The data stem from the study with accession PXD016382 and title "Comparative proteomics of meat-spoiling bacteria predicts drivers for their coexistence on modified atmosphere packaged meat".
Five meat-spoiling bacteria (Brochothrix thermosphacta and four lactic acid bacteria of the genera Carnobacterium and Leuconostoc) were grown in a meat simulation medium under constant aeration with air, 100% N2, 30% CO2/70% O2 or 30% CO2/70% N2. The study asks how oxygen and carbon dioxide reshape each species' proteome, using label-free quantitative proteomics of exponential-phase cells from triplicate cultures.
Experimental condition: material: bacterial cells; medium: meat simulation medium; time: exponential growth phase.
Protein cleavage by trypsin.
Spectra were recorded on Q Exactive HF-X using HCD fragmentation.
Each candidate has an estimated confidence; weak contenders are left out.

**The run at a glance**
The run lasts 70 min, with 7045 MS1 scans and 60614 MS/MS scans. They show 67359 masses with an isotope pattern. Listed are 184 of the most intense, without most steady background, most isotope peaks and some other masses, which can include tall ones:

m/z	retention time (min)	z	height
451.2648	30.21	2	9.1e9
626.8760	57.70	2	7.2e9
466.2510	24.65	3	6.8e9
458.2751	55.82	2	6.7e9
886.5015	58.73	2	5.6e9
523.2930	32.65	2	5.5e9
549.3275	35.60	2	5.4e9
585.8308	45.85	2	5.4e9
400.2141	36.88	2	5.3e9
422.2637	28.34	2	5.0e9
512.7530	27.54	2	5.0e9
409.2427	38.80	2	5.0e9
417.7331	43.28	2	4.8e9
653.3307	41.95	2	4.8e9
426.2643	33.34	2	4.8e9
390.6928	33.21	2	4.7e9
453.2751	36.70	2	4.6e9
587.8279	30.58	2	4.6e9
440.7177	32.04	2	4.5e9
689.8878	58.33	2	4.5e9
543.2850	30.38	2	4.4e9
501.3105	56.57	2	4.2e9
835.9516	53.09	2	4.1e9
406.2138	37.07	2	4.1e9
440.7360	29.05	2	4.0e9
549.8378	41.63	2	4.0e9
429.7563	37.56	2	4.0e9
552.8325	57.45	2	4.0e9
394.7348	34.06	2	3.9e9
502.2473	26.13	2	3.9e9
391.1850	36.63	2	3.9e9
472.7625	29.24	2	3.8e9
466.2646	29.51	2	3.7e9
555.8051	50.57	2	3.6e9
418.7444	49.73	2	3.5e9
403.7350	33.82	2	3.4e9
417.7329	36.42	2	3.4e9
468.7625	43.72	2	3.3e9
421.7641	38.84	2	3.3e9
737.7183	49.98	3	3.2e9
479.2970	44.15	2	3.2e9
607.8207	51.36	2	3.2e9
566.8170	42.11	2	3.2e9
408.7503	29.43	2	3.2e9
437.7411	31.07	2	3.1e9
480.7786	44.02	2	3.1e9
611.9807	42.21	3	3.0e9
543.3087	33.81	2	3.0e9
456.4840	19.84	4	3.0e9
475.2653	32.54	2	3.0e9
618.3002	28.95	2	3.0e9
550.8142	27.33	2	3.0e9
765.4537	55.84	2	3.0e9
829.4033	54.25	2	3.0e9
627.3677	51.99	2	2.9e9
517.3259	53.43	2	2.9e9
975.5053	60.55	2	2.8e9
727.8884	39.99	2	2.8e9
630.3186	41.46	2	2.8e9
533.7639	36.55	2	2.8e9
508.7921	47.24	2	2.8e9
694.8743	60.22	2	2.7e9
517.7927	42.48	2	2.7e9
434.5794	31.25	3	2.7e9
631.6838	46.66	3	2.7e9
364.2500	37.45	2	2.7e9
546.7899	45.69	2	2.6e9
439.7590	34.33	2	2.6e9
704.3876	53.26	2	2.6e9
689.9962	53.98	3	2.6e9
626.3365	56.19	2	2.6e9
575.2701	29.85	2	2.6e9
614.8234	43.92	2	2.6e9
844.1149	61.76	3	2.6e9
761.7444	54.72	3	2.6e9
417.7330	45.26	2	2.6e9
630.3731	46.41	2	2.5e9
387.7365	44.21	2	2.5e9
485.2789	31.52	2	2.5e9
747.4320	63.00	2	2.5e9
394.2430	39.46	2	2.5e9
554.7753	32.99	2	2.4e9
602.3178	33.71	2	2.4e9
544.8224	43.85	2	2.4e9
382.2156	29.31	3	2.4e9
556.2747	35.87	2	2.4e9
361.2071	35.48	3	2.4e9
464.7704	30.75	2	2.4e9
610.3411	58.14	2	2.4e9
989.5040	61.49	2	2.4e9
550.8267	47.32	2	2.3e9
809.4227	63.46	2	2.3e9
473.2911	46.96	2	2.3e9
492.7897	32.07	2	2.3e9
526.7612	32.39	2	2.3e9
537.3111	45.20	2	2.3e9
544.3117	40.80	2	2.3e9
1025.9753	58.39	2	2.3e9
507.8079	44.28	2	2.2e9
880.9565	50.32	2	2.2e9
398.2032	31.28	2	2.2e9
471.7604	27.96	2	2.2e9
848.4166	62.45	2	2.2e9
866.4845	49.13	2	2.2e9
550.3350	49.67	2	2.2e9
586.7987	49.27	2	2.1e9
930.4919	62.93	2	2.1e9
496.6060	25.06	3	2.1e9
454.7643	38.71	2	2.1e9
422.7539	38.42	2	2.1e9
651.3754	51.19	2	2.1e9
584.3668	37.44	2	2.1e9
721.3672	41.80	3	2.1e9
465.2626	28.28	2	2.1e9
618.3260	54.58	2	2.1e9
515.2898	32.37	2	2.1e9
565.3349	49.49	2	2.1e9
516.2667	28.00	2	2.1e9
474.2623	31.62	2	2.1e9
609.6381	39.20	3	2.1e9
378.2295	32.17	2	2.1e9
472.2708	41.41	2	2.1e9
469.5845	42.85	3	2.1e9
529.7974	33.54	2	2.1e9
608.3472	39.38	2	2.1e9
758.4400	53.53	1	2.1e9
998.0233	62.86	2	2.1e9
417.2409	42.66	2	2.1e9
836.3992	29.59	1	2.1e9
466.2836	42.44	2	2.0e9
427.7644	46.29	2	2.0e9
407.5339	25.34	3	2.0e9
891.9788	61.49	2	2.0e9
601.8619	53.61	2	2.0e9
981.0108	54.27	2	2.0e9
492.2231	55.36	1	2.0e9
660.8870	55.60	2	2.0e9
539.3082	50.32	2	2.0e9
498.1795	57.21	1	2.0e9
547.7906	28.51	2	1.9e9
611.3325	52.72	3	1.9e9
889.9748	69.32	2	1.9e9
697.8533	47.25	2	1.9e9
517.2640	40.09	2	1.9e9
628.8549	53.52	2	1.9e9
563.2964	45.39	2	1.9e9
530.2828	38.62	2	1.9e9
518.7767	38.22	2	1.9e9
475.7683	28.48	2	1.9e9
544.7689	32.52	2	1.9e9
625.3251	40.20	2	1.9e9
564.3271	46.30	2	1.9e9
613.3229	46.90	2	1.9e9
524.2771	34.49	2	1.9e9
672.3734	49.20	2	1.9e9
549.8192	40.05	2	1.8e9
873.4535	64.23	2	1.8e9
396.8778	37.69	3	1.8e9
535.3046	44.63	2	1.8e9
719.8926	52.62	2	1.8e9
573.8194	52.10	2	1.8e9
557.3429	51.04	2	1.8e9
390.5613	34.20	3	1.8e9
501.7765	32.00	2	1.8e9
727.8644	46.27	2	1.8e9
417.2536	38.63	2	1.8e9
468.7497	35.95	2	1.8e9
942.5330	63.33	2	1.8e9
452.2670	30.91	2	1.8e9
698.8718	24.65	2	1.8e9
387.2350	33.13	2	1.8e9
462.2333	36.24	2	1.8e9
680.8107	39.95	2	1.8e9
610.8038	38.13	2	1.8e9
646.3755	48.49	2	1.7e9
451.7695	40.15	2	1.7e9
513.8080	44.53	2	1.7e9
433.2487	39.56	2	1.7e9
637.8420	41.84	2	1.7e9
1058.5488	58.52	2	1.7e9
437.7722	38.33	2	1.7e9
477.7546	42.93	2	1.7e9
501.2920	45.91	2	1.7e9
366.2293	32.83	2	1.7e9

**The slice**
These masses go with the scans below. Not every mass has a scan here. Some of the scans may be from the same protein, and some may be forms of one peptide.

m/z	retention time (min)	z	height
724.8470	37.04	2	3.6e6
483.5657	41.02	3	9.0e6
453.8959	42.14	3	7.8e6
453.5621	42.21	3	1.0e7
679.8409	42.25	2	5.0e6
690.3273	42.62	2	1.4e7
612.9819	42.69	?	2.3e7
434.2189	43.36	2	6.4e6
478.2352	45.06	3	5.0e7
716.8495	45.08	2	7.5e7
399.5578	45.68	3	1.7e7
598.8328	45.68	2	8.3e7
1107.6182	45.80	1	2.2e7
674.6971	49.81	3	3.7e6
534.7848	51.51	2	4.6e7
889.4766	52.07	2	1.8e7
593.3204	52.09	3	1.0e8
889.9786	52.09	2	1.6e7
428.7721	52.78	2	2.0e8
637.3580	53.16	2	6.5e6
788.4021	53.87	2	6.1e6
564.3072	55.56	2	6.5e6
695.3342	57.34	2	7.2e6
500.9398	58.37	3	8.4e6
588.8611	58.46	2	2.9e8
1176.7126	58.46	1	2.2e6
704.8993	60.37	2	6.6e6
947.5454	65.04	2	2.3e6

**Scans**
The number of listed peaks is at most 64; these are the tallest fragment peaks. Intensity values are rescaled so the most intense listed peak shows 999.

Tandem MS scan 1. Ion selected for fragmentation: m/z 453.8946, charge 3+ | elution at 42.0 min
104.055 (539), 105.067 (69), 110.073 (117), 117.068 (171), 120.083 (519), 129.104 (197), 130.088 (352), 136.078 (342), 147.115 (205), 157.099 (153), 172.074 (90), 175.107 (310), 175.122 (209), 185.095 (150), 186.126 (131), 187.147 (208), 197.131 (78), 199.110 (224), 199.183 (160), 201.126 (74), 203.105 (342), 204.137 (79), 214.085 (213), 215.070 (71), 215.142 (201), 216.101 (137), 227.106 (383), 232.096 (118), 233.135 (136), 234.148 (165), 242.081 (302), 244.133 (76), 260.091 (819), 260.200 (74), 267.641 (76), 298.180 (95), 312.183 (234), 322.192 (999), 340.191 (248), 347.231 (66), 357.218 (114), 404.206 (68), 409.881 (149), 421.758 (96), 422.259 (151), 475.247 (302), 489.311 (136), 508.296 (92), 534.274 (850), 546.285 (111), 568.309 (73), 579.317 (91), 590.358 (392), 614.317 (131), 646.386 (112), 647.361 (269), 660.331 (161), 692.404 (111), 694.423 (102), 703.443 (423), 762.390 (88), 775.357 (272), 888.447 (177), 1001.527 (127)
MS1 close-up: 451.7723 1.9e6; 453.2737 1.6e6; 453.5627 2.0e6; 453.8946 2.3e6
Candidate sequences:
  MPELIDNAYHR via the M+1 peak - almost certain
From: Acetyltransferase, GNAT family (C122C_1409, A0ABP2B7C4)
Peaks accounted for: 104.055 [imm. M], 136.078 [imm. Y], 475.247 [y3], 775.357 [y6], 312.183 [y2], 175.122 [y1], 888.447 [y7], 660.331 [y5], 409.881 [y10+++], 614.317 [y10++], 1001.527 [y8], 110.073 [imm. H], 546.285 [y4]

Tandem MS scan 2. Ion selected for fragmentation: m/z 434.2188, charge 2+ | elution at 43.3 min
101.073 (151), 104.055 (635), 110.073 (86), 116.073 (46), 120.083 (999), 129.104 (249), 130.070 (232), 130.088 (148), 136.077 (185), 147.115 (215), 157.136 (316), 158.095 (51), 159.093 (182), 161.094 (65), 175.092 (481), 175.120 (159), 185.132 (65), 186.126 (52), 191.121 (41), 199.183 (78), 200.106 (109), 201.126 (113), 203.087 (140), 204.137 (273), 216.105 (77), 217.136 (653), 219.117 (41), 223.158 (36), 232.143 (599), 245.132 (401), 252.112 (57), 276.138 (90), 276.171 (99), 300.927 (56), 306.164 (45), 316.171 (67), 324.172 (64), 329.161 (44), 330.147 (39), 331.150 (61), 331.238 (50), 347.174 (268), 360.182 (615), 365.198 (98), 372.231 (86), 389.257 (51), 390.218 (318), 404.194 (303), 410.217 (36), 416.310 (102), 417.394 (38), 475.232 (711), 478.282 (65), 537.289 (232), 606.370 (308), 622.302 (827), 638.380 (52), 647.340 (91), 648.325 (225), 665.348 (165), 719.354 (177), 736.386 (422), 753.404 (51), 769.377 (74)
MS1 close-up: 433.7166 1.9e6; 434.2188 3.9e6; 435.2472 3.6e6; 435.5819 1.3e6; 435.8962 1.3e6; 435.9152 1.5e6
Candidate sequences:
  MAQFWGK - almost certain
From: Cytochrome ubiquinol oxidase subunit I (KIJ12_03315, A0A9Q3SY38)
Peaks accounted for: 120.083 [imm. F], 104.055 [imm. M], 360.182 [y6-NH3++], 175.092 [a2], 736.386 [y6], 390.218 [y3], 204.137 [y2], 347.174 [AQF internal], 129.104 [y1-H2O], 537.289 [y4], 648.325 [y5-NH3], 147.115 [y1], 159.093 [imm. W], 719.354 [y6-NH3], 665.348 [y5], 101.073 [imm. Q], 130.088 [y1-NH3], 203.087 [b2], 200.106 [AQ internal], 276.138 [QF internal], 331.150 [b3], 186.126 [y2-H2O]

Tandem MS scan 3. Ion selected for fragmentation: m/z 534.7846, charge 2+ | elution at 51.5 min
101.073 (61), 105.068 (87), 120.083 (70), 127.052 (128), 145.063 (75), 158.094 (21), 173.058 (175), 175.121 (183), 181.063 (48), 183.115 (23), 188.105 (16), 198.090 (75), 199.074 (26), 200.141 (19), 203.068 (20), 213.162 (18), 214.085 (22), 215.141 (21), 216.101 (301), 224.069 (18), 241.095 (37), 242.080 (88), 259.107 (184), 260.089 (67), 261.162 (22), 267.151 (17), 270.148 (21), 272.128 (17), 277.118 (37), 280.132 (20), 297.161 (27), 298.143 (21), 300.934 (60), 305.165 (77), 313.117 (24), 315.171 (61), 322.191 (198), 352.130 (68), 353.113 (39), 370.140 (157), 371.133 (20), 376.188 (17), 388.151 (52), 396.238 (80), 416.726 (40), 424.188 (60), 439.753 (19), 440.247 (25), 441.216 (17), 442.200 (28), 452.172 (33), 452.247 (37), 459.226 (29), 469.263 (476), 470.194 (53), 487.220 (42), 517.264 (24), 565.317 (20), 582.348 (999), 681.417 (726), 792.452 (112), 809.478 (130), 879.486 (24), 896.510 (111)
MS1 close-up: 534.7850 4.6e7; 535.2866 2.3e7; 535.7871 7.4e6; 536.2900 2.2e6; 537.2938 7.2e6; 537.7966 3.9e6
Candidate sequences:
  GDSQVLFFR - almost certain
From: Cytochrome ubiquinol oxidase subunit I (KIJ12_03315, A0A9Q3SY38)
Peaks accounted for: 582.348 [y4], 681.417 [y5], 469.263 [y3], 216.101 [SQ internal], 322.191 [y2], 175.121 [y1], 173.058 [b2], 370.140 [b4-H2O], 809.478 [y6], 792.452 [y6-NH3], 896.510 [y7], 242.080 [b3-H2O], 305.165 [y2-NH3], 198.090 [SQ-H2O internal], 145.063 [a2], 120.083 [imm. F], 260.089 [b3], 315.171 [SQV internal], 101.073 [imm. Q], 470.194 [b5-NH3], 388.151 [b4], 487.220 [b5], 459.226 [a5], 297.161 [SQV-H2O internal], 440.247 [y7-NH3++], 879.486 [y7-NH3], 261.162 [LF internal], 158.094 [y1-NH3], 565.317 [y4-NH3], 203.068 [DS internal], 439.753 [y7-H2O++], 213.162 [VL internal], 188.105 [SQ-CO internal]

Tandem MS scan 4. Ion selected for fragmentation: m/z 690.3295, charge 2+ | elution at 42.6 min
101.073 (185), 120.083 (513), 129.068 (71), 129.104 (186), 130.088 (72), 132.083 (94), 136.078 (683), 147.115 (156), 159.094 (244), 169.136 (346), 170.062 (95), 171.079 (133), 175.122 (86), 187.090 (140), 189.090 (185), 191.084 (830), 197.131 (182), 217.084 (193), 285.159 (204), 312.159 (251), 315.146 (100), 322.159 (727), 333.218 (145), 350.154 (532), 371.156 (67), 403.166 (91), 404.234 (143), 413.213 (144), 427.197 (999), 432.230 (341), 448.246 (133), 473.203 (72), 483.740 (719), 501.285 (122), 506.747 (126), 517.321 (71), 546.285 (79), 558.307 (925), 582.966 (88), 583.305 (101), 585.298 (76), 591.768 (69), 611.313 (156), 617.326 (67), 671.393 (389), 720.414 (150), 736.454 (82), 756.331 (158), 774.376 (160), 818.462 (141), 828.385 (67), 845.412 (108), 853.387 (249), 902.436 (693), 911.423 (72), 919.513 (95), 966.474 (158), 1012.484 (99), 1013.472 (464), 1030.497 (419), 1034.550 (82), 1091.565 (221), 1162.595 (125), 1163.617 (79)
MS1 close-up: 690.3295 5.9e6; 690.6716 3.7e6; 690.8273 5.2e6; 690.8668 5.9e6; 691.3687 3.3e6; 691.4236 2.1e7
Candidate sequences:
  YWQGAYYDSVK - almost certain
From: Acetyltransferase, GNAT family (C122C_1409, A0ABP2B7C4)
Peaks accounted for: 322.159 [a2], 902.436 [y8], 136.078 [imm. Y], 350.154 [b2], 1013.472 [y9-NH3], 1030.497 [y9], 159.094 [imm. W], 129.104 [y1-H2O], 101.073 [imm. Q], 774.376 [y6], 147.115 [y1], 611.313 [y5], 333.218 [y3], 448.246 [y4], 506.747 [y9-H2O++], 845.412 [y7], 1012.484 [y9-H2O], 130.088 [y1-NH3], 828.385 [y7-NH3]

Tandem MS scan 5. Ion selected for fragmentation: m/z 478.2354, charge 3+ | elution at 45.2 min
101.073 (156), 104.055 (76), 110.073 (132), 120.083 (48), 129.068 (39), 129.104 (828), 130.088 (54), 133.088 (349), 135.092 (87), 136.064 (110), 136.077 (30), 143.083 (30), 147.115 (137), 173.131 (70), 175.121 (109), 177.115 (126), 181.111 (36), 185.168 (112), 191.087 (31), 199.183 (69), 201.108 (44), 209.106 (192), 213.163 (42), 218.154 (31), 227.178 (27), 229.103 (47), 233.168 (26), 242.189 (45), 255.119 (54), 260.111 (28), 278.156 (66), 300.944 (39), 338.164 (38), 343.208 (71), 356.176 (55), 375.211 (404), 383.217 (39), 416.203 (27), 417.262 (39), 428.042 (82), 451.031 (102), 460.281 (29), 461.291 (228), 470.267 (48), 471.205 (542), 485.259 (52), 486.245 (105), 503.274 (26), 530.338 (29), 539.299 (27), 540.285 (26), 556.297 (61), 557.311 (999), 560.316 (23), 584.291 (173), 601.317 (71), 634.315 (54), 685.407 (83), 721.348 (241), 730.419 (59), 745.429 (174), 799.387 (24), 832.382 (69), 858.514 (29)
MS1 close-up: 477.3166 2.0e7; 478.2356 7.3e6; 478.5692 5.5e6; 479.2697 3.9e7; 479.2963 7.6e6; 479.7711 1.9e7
Candidate sequences:
  HAFDLQSMQPMK - almost certain
From: Cytochrome ubiquinol oxidase subunit I (KIJ12_03315, A0A9Q3SY38)
Peaks accounted for: 129.104 [y1-H2O], 471.205 [b4], 375.211 [y3], 721.348 [y6], 209.106 [b2], 584.291 [b5], 101.073 [imm. Q], 147.115 [y1], 110.073 [imm. H], 486.245 [y4-NH3], 104.055 [imm. M], 832.382 [y7-NH3], 278.156 [y2], 556.297 [a5], 356.176 [b3], 130.088 [y1-NH3], 634.315 [y5], 485.259 [y4-H2O], 120.083 [imm. F], 338.164 [b3-H2O], 181.111 [a2], 416.203 [y7-H2O++], 503.274 [y4], 799.387 [b7]

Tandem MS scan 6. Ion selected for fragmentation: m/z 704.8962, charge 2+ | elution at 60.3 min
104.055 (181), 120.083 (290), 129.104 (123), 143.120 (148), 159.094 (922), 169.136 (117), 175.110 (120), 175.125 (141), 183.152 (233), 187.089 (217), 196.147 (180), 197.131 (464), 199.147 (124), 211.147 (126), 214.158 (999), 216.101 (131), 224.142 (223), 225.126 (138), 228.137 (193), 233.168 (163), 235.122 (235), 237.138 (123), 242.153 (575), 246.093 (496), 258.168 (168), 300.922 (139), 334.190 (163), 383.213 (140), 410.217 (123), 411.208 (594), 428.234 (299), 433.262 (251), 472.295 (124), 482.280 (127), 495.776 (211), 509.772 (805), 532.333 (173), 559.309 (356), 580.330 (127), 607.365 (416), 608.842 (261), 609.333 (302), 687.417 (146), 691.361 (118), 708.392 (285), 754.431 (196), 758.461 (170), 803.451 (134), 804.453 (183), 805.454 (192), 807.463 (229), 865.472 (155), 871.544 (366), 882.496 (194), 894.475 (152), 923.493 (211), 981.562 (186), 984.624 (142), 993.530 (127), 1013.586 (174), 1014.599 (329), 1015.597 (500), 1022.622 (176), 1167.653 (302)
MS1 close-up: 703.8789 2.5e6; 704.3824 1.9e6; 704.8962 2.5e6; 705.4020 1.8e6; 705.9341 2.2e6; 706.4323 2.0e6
Candidate sequences:
  QLWVQFPHVVVG - almost certain
From: Cytochrome ubiquinol oxidase subunit I (KIJ12_03315, A0A9Q3SY38)
Peaks accounted for: 214.158 [a2], 159.094 [imm. W], 509.772 [b8-H2O++], 411.208 [b3-NH3], 242.153 [b2], 607.365 [y6], 559.309 [b9-H2O++], 609.333 [b10-NH3++], 1167.653 [y10], 428.234 [b3], 120.083 [imm. F], 608.842 [b10-H2O++], 433.262 [PHVV internal], 235.122 [PH internal], 224.142 [b2-H2O], 754.431 [y7], 882.496 [y8], 228.137 [VQ internal], 981.562 [y9], 532.333 [PHVVV internal], 334.190 [PHV internal], 865.472 [y8-NH3], 225.126 [b2-NH3], 199.147 [VV internal], 237.138 [HV internal], 175.110 [y2]

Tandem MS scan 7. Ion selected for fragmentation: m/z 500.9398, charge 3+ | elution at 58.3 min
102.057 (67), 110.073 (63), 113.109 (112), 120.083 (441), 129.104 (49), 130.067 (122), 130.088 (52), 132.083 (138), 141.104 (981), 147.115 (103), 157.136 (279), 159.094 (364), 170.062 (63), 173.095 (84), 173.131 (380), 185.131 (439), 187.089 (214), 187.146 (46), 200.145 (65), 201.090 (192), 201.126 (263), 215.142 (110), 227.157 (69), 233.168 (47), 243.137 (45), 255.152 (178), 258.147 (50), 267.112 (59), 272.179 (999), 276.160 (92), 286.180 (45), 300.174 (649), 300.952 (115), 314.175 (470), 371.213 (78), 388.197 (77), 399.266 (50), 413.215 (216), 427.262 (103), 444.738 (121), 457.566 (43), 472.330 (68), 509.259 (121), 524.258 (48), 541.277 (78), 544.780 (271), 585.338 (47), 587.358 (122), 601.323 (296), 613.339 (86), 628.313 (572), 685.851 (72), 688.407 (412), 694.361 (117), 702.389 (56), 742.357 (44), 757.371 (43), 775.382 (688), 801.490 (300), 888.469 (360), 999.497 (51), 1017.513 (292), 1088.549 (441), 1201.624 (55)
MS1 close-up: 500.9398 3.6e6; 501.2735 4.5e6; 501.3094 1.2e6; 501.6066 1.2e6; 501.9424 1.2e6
Candidate sequences:
  IWLAELFSQHEK - almost certain
From: Acetyltransferase, GNAT family (C122C_1409, A0ABP2B7C4)
Peaks accounted for: 272.179 [a2], 775.382 [y6], 300.174 [b2], 628.313 [y5], 314.175 [LAE internal], 120.083 [imm. F], 1088.549 [y9], 185.131 [LA internal], 159.094 [imm. W], 888.469 [y7], 601.323 [y10++], 1017.513 [y8], 157.136 [LA-CO internal], 544.780 [y9++], 413.215 [y3], 201.090 [AE internal], 130.067 [y2-NH3++], 509.259 [y8++], 444.738 [y7++], 694.361 [y11++], 215.142 [EL-CO internal], 427.262 [LAEL internal], 147.115 [y1], 276.160 [y2], 613.339 [b5], 173.095 [AE-CO internal], 371.213 [WLA internal], 541.277 [y4], 388.197 [y6++], 685.851 [y11-NH3++], 102.057 [imm. E], 110.073 [imm. H], 267.112 [HE internal], 1201.624 [y10], 130.088 [y1-NH3], 999.497 [y8-H2O], 258.147 [y2-H2O], 129.104 [y1-H2O], 524.258 [y4-NH3], 243.137 [EL internal], 757.371 [y6-H2O]
Looks chimeric with: SLITDIIAR, 2+, precursor 501.31. Ions: 201.126 [b2], 472.330 [y4], 587.358 [y5], 688.407 [y6], 801.490 [y7]

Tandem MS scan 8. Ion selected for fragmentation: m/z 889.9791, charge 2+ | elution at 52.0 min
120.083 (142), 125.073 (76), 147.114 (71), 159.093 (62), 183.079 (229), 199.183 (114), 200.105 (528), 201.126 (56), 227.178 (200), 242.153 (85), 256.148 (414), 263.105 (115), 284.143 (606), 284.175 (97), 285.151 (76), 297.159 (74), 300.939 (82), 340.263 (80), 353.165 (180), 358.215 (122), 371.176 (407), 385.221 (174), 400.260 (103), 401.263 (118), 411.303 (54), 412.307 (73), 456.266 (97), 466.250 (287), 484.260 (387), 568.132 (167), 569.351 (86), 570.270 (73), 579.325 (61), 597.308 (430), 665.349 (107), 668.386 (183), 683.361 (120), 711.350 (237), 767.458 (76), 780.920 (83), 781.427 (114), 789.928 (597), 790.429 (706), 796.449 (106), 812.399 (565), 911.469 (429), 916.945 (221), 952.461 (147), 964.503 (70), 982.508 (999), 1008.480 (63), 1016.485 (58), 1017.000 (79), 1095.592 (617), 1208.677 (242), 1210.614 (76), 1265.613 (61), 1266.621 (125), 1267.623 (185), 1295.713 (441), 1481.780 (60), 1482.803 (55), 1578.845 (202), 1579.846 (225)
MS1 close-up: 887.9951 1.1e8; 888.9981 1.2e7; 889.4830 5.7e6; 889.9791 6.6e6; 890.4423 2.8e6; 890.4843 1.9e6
Candidate sequences:
  AQPWSLIAVTNPDTHK via the M+1 peak - almost certain
From: Cytochrome ubiquinol oxidase subunit I (KIJ12_03315, A0A9Q3SY38)
Peaks accounted for: 982.508 [y9], 790.429 [y14++ isotope], 1095.592 [y10], 284.143 [PW internal], 789.928 [y14++], 812.399 [y7], 200.105 [b2], 1295.713 [y12], 597.308 [y5], 911.469 [y8], 256.148 [PW-CO internal], 371.176 [PWS internal], 484.260 [PWSL internal], 1208.677 [y11], 711.350 [y6], 183.079 [b2-NH3], 1579.846 [y14 isotope], 1578.845 [y14], 227.178 [LI internal], 668.386 [PWSLIA internal], 353.165 [PWS-H2O internal], 385.221 [y3], 683.361 [b6], 199.183 [LI-CO internal], 781.427 [y14-H2O++ isotope], 665.349 [b6-H2O], 796.449 [b7], 284.175 [y2], 780.920 [y14-H2O++], 297.159 [b3], 570.270 [b5], 147.114 [y1], 964.503 [y9-H2O], 159.093 [imm. W], 1481.780 [y13], 201.126 [SL internal]

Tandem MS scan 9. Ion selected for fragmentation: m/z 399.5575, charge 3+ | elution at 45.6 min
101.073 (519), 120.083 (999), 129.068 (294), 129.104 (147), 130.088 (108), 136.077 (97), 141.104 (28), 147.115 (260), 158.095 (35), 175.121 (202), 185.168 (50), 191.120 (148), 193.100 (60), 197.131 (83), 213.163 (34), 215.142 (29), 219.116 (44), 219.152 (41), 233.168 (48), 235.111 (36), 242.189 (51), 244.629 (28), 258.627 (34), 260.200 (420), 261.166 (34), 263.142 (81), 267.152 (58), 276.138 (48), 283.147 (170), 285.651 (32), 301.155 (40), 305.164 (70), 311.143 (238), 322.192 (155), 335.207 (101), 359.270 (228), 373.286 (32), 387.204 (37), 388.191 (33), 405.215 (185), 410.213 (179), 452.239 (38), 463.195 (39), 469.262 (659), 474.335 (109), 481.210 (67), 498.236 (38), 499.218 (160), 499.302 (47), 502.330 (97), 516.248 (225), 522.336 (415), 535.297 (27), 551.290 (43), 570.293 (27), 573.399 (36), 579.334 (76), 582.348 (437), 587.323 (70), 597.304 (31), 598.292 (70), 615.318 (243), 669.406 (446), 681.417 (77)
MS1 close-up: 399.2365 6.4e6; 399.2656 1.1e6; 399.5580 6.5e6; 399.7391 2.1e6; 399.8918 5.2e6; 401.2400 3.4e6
Compared with scan 3, this peptide measures about 128.10 Da heavier. Shared peaks include that scan's y1, y2, y3, y4 and y5. Moved by the same mass: scan 3's b2 to 301.155 (b3 here), b3 to 388.191 (b4 here), b4 to 516.248 (b5 here), b5 to 615.318 (b6 here).
Candidate sequences:
  KGDSQVLFFR - almost certain
From: Cytochrome ubiquinol oxidase subunit I (KIJ12_03315, A0A9Q3SY38)
Peaks accounted for: 120.083 [imm. F], 469.262 [y3], 101.073 [imm. Q], 582.348 [y4], 615.318 [b6], 516.248 [b5], 175.121 [y1], 283.147 [b3-H2O], 499.218 [b5-NH3], 322.192 [y2], 681.417 [y5], 305.164 [y2-NH3], 587.323 [a6], 598.292 [b6-NH3], 301.155 [b3], 452.239 [y3-NH3], 498.236 [b5-H2O], 158.095 [y1-NH3], 258.627 [b5++], 388.191 [b4], 597.304 [b6-H2O]
Looks chimeric with: GAFYVLK, 2+, precursor 399.24. Ions: 129.068 [b2], 147.115 [y1], 260.200 [y2], 276.138 [b3], 359.270 [y3], 522.336 [y4], 669.406 [y5]

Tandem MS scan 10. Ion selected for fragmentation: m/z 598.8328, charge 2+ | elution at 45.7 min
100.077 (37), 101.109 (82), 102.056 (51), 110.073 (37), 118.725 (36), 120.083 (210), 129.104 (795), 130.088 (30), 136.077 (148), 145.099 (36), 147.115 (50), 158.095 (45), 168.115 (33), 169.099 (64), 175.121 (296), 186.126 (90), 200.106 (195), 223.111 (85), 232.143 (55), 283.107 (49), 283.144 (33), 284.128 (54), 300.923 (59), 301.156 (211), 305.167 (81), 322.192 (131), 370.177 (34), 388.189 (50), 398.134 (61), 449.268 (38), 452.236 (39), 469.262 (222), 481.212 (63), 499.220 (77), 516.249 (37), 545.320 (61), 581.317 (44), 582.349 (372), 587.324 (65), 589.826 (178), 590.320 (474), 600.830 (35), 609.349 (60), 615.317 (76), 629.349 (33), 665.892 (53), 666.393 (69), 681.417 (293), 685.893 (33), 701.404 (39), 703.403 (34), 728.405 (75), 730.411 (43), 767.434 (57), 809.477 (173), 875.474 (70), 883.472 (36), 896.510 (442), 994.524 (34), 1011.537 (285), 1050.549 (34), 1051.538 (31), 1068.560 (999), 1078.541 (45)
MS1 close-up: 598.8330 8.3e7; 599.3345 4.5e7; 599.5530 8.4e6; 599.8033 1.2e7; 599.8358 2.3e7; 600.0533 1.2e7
The same neutral mass as scan 9, at another charge and at about the same time. Shared peaks include scan 9's b4, b5, b6, y1, y2, y3, y4 and y5.
Candidate sequences:
  KGDSQVLFFR - almost certain
From: Cytochrome ubiquinol oxidase subunit I (KIJ12_03315, A0A9Q3SY38)
Peaks accounted for: 1068.560 [y9], 590.320 [p-NH3++], 896.510 [y7], 582.349 [y4], 175.121 [y1], 681.417 [y5], 1011.537 [y8], 469.262 [y3], 301.156 [b3], 120.083 [imm. F], 589.826 [p-H2O++], 809.477 [y6], 322.192 [y2], 186.126 [b2], 101.109 [a1], 305.167 [y2-NH3], 499.220 [b5-NH3], 615.317 [b6], 728.405 [b7], 875.474 [b8], 587.324 [a6], 169.099 [b2-NH3], 284.128 [b3-NH3], 388.189 [b4], 158.095 [y1-NH3], 452.236 [y3-NH3], 516.249 [b5], 1050.549 [y9-H2O], 370.177 [b4-H2O], 283.144 [b3-H2O], 168.115 [b2-H2O], 1051.538 [y9-NH3]

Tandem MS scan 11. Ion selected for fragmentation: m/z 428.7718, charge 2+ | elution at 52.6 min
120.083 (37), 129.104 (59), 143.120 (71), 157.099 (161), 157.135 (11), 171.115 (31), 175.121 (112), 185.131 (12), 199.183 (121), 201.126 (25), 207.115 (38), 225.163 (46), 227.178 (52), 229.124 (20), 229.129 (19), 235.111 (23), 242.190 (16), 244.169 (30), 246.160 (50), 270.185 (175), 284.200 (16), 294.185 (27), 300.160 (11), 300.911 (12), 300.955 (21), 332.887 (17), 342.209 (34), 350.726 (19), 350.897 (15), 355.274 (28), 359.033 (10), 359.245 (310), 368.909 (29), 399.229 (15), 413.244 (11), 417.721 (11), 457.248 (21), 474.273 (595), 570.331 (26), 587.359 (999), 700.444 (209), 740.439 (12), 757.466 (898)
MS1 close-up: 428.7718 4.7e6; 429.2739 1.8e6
Candidate sequences:
  VGILDLAR - almost certain
From: Cytochrome ubiquinol oxidase subunit I (KIJ12_03315, A0A9Q3SY38)
Peaks accounted for: 587.359 [y5], 757.466 [y7], 474.273 [y4], 359.245 [y3], 700.444 [y6], 270.185 [b3], 157.099 [b2], 199.183 [IL-CO internal], 175.121 [y1], 143.120 [GI-CO internal], 129.104 [a2], 227.178 [IL internal], 246.160 [y2], 342.209 [y6-NH3++], 171.115 [GI internal], 294.185 [y5++], 570.331 [y5-NH3], 457.248 [y4-NH3], 229.124 [y4-NH3++], 350.726 [y6++], 284.200 [GIL internal], 242.190 [a3], 399.229 [GILD internal], 740.439 [y7-NH3], 185.131 [LA internal], 300.160 [DLA internal], 157.135 [LA-CO internal], 413.244 [LDLA internal]

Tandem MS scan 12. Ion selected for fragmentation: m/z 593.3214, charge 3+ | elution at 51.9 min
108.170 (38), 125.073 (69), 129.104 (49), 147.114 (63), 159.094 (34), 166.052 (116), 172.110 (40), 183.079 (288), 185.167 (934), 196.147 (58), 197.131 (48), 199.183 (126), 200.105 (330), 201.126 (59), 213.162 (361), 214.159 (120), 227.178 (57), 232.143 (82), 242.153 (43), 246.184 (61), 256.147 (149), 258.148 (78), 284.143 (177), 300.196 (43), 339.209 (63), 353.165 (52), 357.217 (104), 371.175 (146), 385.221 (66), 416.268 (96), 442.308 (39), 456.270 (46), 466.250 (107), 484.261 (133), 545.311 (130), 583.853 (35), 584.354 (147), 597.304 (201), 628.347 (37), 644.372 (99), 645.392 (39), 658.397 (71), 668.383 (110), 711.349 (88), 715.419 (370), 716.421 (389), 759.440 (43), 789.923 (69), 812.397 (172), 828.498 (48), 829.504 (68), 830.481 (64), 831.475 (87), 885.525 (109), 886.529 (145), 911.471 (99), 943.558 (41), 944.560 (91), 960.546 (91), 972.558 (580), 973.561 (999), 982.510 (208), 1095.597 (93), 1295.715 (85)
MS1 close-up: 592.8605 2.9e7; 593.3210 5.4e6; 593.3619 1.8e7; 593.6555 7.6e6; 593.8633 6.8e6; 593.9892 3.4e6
Candidate sequences:
  AQPWSLIAVTNPDTHK - almost certain
From: Cytochrome ubiquinol oxidase subunit I (KIJ12_03315, A0A9Q3SY38)
Peaks accounted for: 200.105 [b2], 183.079 [b2-NH3], 982.510 [y9], 597.304 [y5], 812.397 [y7], 371.175 [PWS internal], 484.261 [PWSL internal], 668.383 [PWSLIA internal], 911.471 [y8], 1095.597 [y10], 711.349 [y6], 1295.715 [y12], 789.923 [y14++], 385.221 [y3], 147.114 [y1], 353.165 [PWS-H2O internal], 129.104 [y1-H2O], 172.110 [a2], 159.094 [imm. W]

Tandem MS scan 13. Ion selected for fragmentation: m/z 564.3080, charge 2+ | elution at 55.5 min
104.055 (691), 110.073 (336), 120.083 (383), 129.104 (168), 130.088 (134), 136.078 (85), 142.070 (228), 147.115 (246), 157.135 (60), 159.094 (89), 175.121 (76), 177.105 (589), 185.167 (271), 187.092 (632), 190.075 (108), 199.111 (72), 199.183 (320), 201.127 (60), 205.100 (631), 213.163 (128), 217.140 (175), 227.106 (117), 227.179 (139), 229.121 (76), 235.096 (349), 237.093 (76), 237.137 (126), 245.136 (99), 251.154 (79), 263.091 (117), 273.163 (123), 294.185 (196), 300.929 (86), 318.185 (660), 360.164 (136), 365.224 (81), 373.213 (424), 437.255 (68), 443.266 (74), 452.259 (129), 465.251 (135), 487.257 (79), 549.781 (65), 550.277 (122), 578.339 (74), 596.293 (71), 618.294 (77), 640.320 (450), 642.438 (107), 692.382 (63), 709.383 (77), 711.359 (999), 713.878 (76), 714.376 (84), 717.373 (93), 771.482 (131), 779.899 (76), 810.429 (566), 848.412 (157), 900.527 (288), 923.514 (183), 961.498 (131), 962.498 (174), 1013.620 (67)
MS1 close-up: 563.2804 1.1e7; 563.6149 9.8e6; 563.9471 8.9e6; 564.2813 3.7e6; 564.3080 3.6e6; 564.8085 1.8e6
Candidate sequences:
  GFLVAGMSAFK - almost certain
From: Cytochrome ubiquinol oxidase subunit I (KIJ12_03315, A0A9Q3SY38)
Peaks accounted for: 711.359 [y7], 104.055 [imm. M], 318.185 [b3], 205.100 [b2], 177.105 [a2], 810.429 [y8], 640.320 [y6], 120.083 [imm. F], 185.167 [LV-CO internal], 147.115 [y1], 294.185 [y2], 923.514 [y9], 129.104 [y1-H2O], 130.088 [y1-NH3], 452.259 [y4], 213.163 [LV internal], 365.224 [y3]

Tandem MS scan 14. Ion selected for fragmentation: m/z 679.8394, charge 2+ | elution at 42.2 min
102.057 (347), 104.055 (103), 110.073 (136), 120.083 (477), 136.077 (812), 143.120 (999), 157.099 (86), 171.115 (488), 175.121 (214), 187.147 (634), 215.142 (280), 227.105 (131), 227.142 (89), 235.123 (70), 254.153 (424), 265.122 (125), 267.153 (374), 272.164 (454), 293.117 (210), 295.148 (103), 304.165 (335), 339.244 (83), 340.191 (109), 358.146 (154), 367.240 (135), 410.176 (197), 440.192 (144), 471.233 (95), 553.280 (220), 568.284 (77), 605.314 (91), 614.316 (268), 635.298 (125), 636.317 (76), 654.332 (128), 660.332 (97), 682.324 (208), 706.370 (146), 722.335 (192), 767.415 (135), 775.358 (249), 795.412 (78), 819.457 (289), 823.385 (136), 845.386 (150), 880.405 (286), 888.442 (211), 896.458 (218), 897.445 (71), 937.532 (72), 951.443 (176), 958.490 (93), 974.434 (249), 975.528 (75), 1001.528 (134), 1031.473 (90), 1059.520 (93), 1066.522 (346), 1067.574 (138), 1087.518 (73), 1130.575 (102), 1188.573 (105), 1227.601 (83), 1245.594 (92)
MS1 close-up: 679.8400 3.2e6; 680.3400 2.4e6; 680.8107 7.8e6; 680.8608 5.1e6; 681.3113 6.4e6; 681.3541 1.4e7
Candidate sequences:
  MPELIDNAYHR - almost certain
From: Acetyltransferase, GNAT family (C122C_1409, A0ABP2B7C4)
Peaks accounted for: 136.077 [imm. Y], 102.057 [imm. E], 614.316 [y10++], 775.358 [y6], 175.121 [y1], 888.442 [y7], 358.146 [b3], 110.073 [imm. H], 1001.528 [y8], 340.191 [PEL internal], 104.055 [imm. M], 1130.575 [y9], 660.332 [y5], 471.233 [b4], 605.314 [y10-H2O++]
Looks chimeric with: FFDAGTSGGMSGAR, 2+, precursor 680.81. Ions: 295.148 [b2], 410.176 [b3], 635.298 [y7], 722.335 [y8], 823.385 [y9], 880.405 [y10], 951.443 [y11]

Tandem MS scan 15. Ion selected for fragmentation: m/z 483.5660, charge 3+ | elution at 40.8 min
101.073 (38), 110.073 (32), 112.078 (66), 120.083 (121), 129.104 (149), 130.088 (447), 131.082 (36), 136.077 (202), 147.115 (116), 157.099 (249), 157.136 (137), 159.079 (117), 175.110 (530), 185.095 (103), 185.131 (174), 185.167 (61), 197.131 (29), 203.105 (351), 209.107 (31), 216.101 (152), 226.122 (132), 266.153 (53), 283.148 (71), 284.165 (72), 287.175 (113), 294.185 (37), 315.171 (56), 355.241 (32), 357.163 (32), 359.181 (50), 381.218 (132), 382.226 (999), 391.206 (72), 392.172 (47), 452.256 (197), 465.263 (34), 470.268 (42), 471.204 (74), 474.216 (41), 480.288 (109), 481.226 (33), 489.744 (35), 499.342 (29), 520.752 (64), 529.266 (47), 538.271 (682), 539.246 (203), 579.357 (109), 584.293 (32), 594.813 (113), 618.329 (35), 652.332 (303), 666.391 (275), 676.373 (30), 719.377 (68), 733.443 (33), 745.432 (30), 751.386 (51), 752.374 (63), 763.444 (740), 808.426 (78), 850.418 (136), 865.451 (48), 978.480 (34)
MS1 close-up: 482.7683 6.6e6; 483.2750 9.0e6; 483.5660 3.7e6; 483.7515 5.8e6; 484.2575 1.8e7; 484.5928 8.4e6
Relative to scan 5, this peptide measures about 15.99 Da heavier. Recurring here: that scan's b2, b4, b5 and y1. Shifted by that mass: scan 5's y3 to 391.206.
Candidate sequences:
  HAFDLQSMQPM[Oxidation]K - more likely than not
From: Cytochrome ubiquinol oxidase subunit I (KIJ12_03315, A0A9Q3SY38), if the peptide is right
Peaks accounted for: 130.088 [y1-NH3], 129.104 [y1-H2O], 120.083 [imm. F], 147.115 [y1], 471.204 [b4], 391.206 [y3], 101.073 [imm. Q], 489.744 [y8++], 978.480 [y8], 481.226 [y8-NH3++], 110.073 [imm. H], 584.293 [b5], 209.107 [b2]
Looks chimeric with: TTPSVVSFK, 2+, precursor 483.28. Ions: 203.105 [b2], 294.185 [y2], 381.218 [y3], 480.288 [y4], 579.357 [y5], 666.391 [y6], 763.444 [y7]

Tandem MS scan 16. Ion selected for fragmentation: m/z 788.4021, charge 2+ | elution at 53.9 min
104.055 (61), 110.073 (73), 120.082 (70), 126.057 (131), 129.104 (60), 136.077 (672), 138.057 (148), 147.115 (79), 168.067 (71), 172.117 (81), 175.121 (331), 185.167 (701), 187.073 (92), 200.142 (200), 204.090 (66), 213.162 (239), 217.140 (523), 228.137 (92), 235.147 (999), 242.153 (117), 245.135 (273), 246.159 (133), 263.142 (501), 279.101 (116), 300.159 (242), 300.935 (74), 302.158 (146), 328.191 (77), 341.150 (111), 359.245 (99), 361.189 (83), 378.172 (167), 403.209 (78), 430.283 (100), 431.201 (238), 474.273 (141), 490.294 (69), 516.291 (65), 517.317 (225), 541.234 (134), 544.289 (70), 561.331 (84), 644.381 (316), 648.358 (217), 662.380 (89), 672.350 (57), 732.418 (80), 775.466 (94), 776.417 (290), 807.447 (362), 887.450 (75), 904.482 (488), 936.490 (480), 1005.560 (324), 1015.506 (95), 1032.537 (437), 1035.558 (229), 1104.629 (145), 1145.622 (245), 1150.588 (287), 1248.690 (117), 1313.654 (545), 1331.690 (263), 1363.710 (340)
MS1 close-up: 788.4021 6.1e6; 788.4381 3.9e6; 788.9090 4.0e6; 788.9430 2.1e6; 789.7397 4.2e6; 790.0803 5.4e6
Candidate sequences:
  YVYDVEYGILADR - almost certain
From: Acetyltransferase, GNAT family (C122C_1409, A0ABP2B7C4)
Peaks accounted for: 235.147 [a2], 136.077 [imm. Y], 1313.654 [y11], 263.142 [b2], 936.490 [y8], 807.447 [y7], 175.121 [y1], 644.381 [y6], 1150.588 [y10], 300.159 [LAD internal], 1035.558 [y9], 378.172 [VYD internal], 474.273 [y4], 541.234 [b4], 361.189 [y3]
Looks chimeric with: MLGELQQQMSALAR, 2+, precursor 788.41. Ions: 245.135 [b2], 246.159 [y2], 302.158 [b3], 359.245 [y3], 430.283 [y4], 431.201 [b4], 517.317 [y5], 544.289 [b5], 648.358 [y6], 672.350 [b6], 776.417 [y7], 904.482 [y8], 1032.537 [y9], 1145.622 [y10], 1331.690 [y12]

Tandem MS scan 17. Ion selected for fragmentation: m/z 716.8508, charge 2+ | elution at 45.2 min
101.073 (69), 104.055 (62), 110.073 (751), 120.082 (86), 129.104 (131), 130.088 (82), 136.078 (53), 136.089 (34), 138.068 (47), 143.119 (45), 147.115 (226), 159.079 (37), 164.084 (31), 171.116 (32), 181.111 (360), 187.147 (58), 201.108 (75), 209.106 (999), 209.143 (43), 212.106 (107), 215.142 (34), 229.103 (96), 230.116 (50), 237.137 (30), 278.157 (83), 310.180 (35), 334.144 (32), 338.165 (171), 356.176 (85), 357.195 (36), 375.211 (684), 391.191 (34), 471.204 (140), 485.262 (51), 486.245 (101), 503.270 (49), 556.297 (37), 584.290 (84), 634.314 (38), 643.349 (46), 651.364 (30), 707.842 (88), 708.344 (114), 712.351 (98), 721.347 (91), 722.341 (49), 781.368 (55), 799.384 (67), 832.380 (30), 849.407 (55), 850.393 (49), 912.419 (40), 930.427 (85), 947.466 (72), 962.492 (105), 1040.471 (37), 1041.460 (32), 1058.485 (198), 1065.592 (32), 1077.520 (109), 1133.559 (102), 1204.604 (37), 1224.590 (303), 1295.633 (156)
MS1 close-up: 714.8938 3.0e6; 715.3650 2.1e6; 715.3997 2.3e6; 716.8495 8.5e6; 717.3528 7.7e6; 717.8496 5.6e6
The same neutral mass as scan 5, in a different charge state and at about the same time. Shared peaks include that scan's b5, b7, y1, y2, y3, y4, y5 and y6.
Candidate sequences:
  HAFDLQSMQPMK - almost certain
From: Cytochrome ubiquinol oxidase subunit I (KIJ12_03315, A0A9Q3SY38)
Peaks accounted for: 209.106 [b2], 110.073 [imm. H], 375.211 [y3], 181.111 [a2], 1224.590 [y10], 147.115 [y1], 1058.485 [b9], 338.165 [b3-H2O], 1295.633 [y11], 471.204 [b4], 129.104 [y1-H2O], 708.344 [p-H2O++ isotope], 1077.520 [y9], 962.492 [y8], 486.245 [y4-NH3], 712.351 [b6], 229.103 [PM internal], 721.347 [y6], 707.842 [p-H2O++], 120.082 [imm. F], 356.176 [b3], 930.427 [b8], 584.290 [b5], 278.157 [y2], 130.088 [y1-NH3], 201.108 [PM-CO internal], 101.073 [imm. Q], 799.384 [b7], 104.055 [imm. M], 781.368 [b7-H2O], 849.407 [y7], 485.262 [y4-H2O], 503.270 [y4], 912.419 [b8-H2O], 634.314 [y5], 556.297 [a5], 1040.471 [b9-H2O], 391.191 [b7-H2O++], 334.144 [AFD internal], 1041.460 [b9-NH3], 832.380 [y7-NH3]

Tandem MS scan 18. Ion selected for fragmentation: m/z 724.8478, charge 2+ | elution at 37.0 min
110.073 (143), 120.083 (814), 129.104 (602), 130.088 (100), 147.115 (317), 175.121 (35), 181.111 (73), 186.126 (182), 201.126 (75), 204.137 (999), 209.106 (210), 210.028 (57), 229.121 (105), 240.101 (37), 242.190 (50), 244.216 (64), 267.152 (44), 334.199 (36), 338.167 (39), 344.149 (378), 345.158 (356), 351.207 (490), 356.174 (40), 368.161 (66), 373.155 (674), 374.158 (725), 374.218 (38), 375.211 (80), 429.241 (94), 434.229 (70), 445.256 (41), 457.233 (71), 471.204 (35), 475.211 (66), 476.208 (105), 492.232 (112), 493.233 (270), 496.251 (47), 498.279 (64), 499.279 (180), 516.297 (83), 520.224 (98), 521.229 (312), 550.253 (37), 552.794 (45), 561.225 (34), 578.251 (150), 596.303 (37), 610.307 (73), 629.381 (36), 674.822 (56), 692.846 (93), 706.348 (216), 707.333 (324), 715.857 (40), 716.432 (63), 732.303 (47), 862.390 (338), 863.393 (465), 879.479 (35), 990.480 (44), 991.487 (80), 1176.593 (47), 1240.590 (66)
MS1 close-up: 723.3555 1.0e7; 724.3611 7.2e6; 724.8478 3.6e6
Against scan 17, the neutral mass is about 15.99 Da heavier. Recurring here: that scan's b2, b3, b4, y1 and y3. Shifted by that mass: that scan's y10 to 1240.590.
Candidate sequences:
  HAFDLQSM[Oxidation]QPMK - highly likely
From: Cytochrome ubiquinol oxidase subunit I (KIJ12_03315, A0A9Q3SY38)
Peaks accounted for: 120.083 [imm. F], 129.104 [y1-H2O], 147.115 [y1], 209.106 [b2], 110.073 [imm. H], 130.088 [y1-NH3], 692.846 [p-CH4SO++], 375.211 [y3], 181.111 [a2], 1240.590 [y10], 1176.593 [y10-CH4SO], 356.174 [b3], 338.167 [b3-H2O], 471.204 [b4]

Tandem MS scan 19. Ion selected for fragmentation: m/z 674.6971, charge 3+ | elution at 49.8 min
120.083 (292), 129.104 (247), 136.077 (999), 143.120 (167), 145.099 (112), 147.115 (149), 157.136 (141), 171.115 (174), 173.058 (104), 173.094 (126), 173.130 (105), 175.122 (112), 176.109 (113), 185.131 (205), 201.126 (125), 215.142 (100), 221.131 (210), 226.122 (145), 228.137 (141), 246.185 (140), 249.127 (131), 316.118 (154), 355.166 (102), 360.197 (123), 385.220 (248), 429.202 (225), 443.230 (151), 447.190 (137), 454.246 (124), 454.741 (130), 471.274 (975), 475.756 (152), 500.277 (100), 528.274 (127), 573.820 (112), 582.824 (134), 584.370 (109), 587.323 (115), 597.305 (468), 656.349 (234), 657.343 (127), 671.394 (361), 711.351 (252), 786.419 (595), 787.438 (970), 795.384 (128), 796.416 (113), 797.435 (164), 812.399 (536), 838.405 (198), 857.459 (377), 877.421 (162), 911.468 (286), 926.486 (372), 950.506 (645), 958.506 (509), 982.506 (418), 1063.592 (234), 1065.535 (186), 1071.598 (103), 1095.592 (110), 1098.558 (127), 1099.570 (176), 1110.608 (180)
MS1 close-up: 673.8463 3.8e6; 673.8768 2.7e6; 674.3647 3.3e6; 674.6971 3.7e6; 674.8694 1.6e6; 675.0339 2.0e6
Candidate sequences:
  DKAQPWSLIAVTNPDTHK via the M+1 peak - almost certain
From: Cytochrome ubiquinol oxidase subunit I (KIJ12_03315, A0A9Q3SY38)
Peaks accounted for: 812.399 [y7], 597.305 [y5], 982.506 [y9], 926.486 [b8], 911.468 [y8], 711.351 [y6], 385.220 [y3], 129.104 [y1-H2O], 1110.608 [b10], 443.230 [b4], 147.115 [y1], 226.122 [b2-H2O], 454.741 [b8-H2O++], 795.384 [b7-H2O], 1095.592 [y10]
Looks chimeric with: RETTVSLYLTADSLPQAR, 3+, precursor 674.36. Ions: 175.122 [y1], 471.274 [y4], 587.323 [b5], 671.394 [y6], 786.419 [y7], 787.438 [b7], 857.459 [y8], 950.506 [b8], 958.506 [y9], 1063.592 [b9], 1071.598 [y10]

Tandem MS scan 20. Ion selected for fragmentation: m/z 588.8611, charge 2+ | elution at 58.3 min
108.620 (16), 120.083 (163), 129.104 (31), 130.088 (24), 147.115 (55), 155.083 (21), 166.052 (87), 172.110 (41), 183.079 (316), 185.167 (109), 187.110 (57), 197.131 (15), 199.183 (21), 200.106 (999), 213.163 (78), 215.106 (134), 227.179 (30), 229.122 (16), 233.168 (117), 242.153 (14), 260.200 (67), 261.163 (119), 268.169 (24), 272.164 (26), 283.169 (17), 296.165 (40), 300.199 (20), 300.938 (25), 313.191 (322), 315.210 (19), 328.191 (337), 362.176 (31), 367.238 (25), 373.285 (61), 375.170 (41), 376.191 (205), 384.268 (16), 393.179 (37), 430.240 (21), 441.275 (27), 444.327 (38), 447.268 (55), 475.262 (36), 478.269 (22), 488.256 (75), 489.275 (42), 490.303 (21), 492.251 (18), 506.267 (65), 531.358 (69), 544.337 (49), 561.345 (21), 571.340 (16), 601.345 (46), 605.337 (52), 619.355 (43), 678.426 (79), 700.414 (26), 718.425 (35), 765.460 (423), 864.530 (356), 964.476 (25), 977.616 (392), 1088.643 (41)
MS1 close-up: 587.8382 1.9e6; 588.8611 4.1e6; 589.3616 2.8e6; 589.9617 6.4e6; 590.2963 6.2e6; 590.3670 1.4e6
Candidate sequences:
  AQLVSFSALLK - almost certain
From: Cytochrome ubiquinol oxidase subunit I (KIJ12_03315, A0A9Q3SY38)
Peaks accounted for: 200.106 [b2], 765.460 [y7], 977.616 [y9], 864.530 [y8], 313.191 [b3], 183.079 [b2-NH3], 120.083 [imm. F], 185.167 [LV-CO internal], 678.426 [y6], 213.163 [LV internal], 531.358 [y5], 260.200 [y2], 373.285 [y3], 187.110 [VS internal], 147.115 [y1], 447.268 [LVSF internal], 544.337 [y10-H2O++], 172.110 [a2], 1088.643 [y10-NH3], 296.165 [b3-NH3], 444.327 [y4], 129.104 [y1-H2O], 227.179 [LL internal], 272.164 [SAL internal], 130.088 [y1-NH3], 199.183 [LL-CO internal], 242.153 [QL internal]

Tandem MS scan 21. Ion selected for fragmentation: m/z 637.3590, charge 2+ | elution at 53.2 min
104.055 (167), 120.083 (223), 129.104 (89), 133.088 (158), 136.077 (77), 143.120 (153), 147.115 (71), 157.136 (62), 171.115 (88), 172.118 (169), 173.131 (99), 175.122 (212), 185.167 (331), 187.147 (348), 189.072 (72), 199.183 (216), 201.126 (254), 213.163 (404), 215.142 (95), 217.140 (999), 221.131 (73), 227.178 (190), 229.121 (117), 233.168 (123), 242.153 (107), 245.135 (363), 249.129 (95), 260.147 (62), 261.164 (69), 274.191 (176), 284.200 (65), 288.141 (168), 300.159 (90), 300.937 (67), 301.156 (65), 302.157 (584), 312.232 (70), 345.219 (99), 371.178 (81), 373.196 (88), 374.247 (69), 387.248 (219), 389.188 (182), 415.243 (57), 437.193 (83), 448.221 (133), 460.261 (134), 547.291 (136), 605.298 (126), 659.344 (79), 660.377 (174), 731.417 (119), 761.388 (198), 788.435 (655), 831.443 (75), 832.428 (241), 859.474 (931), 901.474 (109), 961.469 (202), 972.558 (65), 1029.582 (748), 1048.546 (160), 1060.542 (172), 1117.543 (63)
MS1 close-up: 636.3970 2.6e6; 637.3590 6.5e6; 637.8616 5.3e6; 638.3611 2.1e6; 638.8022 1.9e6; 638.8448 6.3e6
Candidate sequences:
  MIGIAGALVTGDR - almost certain
From: Cytochrome ubiquinol oxidase subunit I (KIJ12_03315, A0A9Q3SY38)
Peaks accounted for: 217.140 [a2], 859.474 [y9], 1029.582 [y11], 788.435 [y8], 302.157 [b3], 213.163 [LV internal], 245.135 [b2], 185.167 [LV-CO internal], 201.126 [VT internal], 387.248 [a4], 175.122 [y1], 660.377 [y6], 104.055 [imm. M], 143.120 [IG-CO internal], 547.291 [y5], 448.221 [y4], 731.417 [y7], 242.153 [GIA internal], 173.131 [VT-CO internal], 171.115 [IG internal], 972.558 [y10], 284.200 [IGI internal], 415.243 [b4]

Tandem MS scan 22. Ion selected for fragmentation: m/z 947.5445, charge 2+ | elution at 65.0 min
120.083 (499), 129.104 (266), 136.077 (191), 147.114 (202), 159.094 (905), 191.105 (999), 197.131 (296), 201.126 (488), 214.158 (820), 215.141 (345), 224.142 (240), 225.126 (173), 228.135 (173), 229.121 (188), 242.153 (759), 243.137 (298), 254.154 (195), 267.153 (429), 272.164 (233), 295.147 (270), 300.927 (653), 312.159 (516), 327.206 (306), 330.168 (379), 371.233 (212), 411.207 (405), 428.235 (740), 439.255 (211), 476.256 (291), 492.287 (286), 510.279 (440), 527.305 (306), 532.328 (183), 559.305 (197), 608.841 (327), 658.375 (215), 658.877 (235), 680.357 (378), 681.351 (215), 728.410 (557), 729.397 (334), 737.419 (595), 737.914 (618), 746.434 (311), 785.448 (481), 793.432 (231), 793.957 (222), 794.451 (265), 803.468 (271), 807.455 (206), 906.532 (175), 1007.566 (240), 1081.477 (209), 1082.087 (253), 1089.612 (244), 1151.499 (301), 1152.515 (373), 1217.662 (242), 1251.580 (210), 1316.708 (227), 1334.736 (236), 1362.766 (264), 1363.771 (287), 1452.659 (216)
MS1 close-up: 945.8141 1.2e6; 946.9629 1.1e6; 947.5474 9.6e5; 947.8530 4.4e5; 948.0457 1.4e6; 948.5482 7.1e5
Candidate sequences: not identified

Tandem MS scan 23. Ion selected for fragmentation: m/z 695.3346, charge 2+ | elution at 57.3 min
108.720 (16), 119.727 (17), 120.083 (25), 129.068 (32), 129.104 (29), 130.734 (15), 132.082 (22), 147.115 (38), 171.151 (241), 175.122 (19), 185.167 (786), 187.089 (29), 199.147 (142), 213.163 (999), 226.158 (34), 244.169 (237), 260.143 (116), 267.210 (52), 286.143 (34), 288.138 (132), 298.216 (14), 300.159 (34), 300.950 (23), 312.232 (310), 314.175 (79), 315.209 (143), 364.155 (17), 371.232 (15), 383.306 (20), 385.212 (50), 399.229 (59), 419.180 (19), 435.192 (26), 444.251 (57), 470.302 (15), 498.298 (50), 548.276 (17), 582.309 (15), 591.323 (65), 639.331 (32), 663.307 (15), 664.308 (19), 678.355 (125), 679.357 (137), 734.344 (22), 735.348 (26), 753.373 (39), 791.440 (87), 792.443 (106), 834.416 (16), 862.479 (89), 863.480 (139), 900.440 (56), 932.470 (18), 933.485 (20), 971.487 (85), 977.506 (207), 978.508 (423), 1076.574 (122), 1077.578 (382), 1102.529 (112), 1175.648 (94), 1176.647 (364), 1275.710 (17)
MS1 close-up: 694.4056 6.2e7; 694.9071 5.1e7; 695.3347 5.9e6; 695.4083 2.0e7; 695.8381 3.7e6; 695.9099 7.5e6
Candidate sequences:
  TWMAFNGPYFR - highly likely
From: Acetyltransferase, GNAT family (C122C_1409, A0ABP2B7C4)
Peaks accounted for: 288.138 [b2], 260.143 [a2], 1102.529 [y9], 971.487 [y8], 900.440 [y7], 753.373 [y6], 639.331 [y5], 120.083 [imm. F], 175.122 [y1], 419.180 [b3], 582.309 [y4]
Looks chimeric with: LVVVDALSFEAPK, 2+, precursor 694.40. Ions: 147.115 [y1], 213.163 [b2], 244.169 [y2], 312.232 [b3], 315.209 [y3], 444.251 [y4], 591.323 [y5], 678.355 [y6], 791.440 [y7], 862.479 [y8], 977.506 [y9], 1076.574 [y10], 1175.648 [y11]

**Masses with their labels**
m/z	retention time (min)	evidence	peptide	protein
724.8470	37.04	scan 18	HAFDLQSM[Oxidation]QPMK	Cytochrome ubiquinol oxidase subunit I (A0A9Q3SY38)
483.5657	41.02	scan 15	HAFDLQSMQPM[Oxidation]K (uncertain)	Cytochrome ubiquinol oxidase subunit I (A0A9Q3SY38), if the peptide is right
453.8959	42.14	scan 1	MPELIDNAYHR via the M+1 peak	Acetyltransferase, GNAT family (A0ABP2B7C4)
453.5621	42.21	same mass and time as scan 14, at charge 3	MPELIDNAYHR	Acetyltransferase, GNAT family (A0ABP2B7C4)
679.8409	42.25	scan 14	MPELIDNAYHR	Acetyltransferase, GNAT family (A0ABP2B7C4)
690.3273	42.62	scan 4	YWQGAYYDSVK	Acetyltransferase, GNAT family (A0ABP2B7C4)
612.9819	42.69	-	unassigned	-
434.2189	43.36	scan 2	MAQFWGK	Cytochrome ubiquinol oxidase subunit I (A0A9Q3SY38)
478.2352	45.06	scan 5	HAFDLQSMQPMK	Cytochrome ubiquinol oxidase subunit I (A0A9Q3SY38)
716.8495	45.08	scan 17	HAFDLQSMQPMK	Cytochrome ubiquinol oxidase subunit I (A0A9Q3SY38)
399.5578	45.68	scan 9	KGDSQVLFFR	Cytochrome ubiquinol oxidase subunit I (A0A9Q3SY38)
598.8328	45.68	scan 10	KGDSQVLFFR	Cytochrome ubiquinol oxidase subunit I (A0A9Q3SY38)
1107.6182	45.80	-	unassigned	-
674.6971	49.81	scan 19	DKAQPWSLIAVTNPDTHK via the M+1 peak	Cytochrome ubiquinol oxidase subunit I (A0A9Q3SY38)
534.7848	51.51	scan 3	GDSQVLFFR	Cytochrome ubiquinol oxidase subunit I (A0A9Q3SY38)
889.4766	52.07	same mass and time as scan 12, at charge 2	AQPWSLIAVTNPDTHK	Cytochrome ubiquinol oxidase subunit I (A0A9Q3SY38)
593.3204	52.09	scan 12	AQPWSLIAVTNPDTHK	Cytochrome ubiquinol oxidase subunit I (A0A9Q3SY38)
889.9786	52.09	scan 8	AQPWSLIAVTNPDTHK via the M+1 peak	Cytochrome ubiquinol oxidase subunit I (A0A9Q3SY38)
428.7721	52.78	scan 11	VGILDLAR	Cytochrome ubiquinol oxidase subunit I (A0A9Q3SY38)
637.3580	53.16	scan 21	MIGIAGALVTGDR	Cytochrome ubiquinol oxidase subunit I (A0A9Q3SY38)
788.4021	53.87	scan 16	YVYDVEYGILADR	Acetyltransferase, GNAT family (A0ABP2B7C4)
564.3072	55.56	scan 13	GFLVAGMSAFK	Cytochrome ubiquinol oxidase subunit I (A0A9Q3SY38)
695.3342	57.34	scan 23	TWMAFNGPYFR	Acetyltransferase, GNAT family (A0ABP2B7C4)
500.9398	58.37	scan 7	IWLAELFSQHEK	Acetyltransferase, GNAT family (A0ABP2B7C4)
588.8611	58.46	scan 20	AQLVSFSALLK	Cytochrome ubiquinol oxidase subunit I (A0A9Q3SY38)
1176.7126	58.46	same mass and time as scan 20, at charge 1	AQLVSFSALLK	Cytochrome ubiquinol oxidase subunit I (A0A9Q3SY38)
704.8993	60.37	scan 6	QLWVQFPHVVVG	Cytochrome ubiquinol oxidase subunit I (A0A9Q3SY38)
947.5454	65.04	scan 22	unassigned	-

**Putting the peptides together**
- Scans 1, 4, 7, 14, 16 and 23: 5 peptides of Acetyltransferase, GNAT family (C122C_1409, A0ABP2B7C4). These scans cover residues 15-38, 51-61, 109-120 and 155-165 of its 174 residues.
- Scans 2, 3, 5, 6, 8, 9, 10, 11, 12, 13, 17, 18, 19, 20 and 21: 11 peptides of Cytochrome ubiquinol oxidase subunit I (KIJ12_03315, A0A9Q3SY38). These scans cover residues 5-12, 54-60, 169-179, 182-193, 199-209, 215-224, 235-259 and 277-294 of its 490 residues. Scan 15 may belong here too.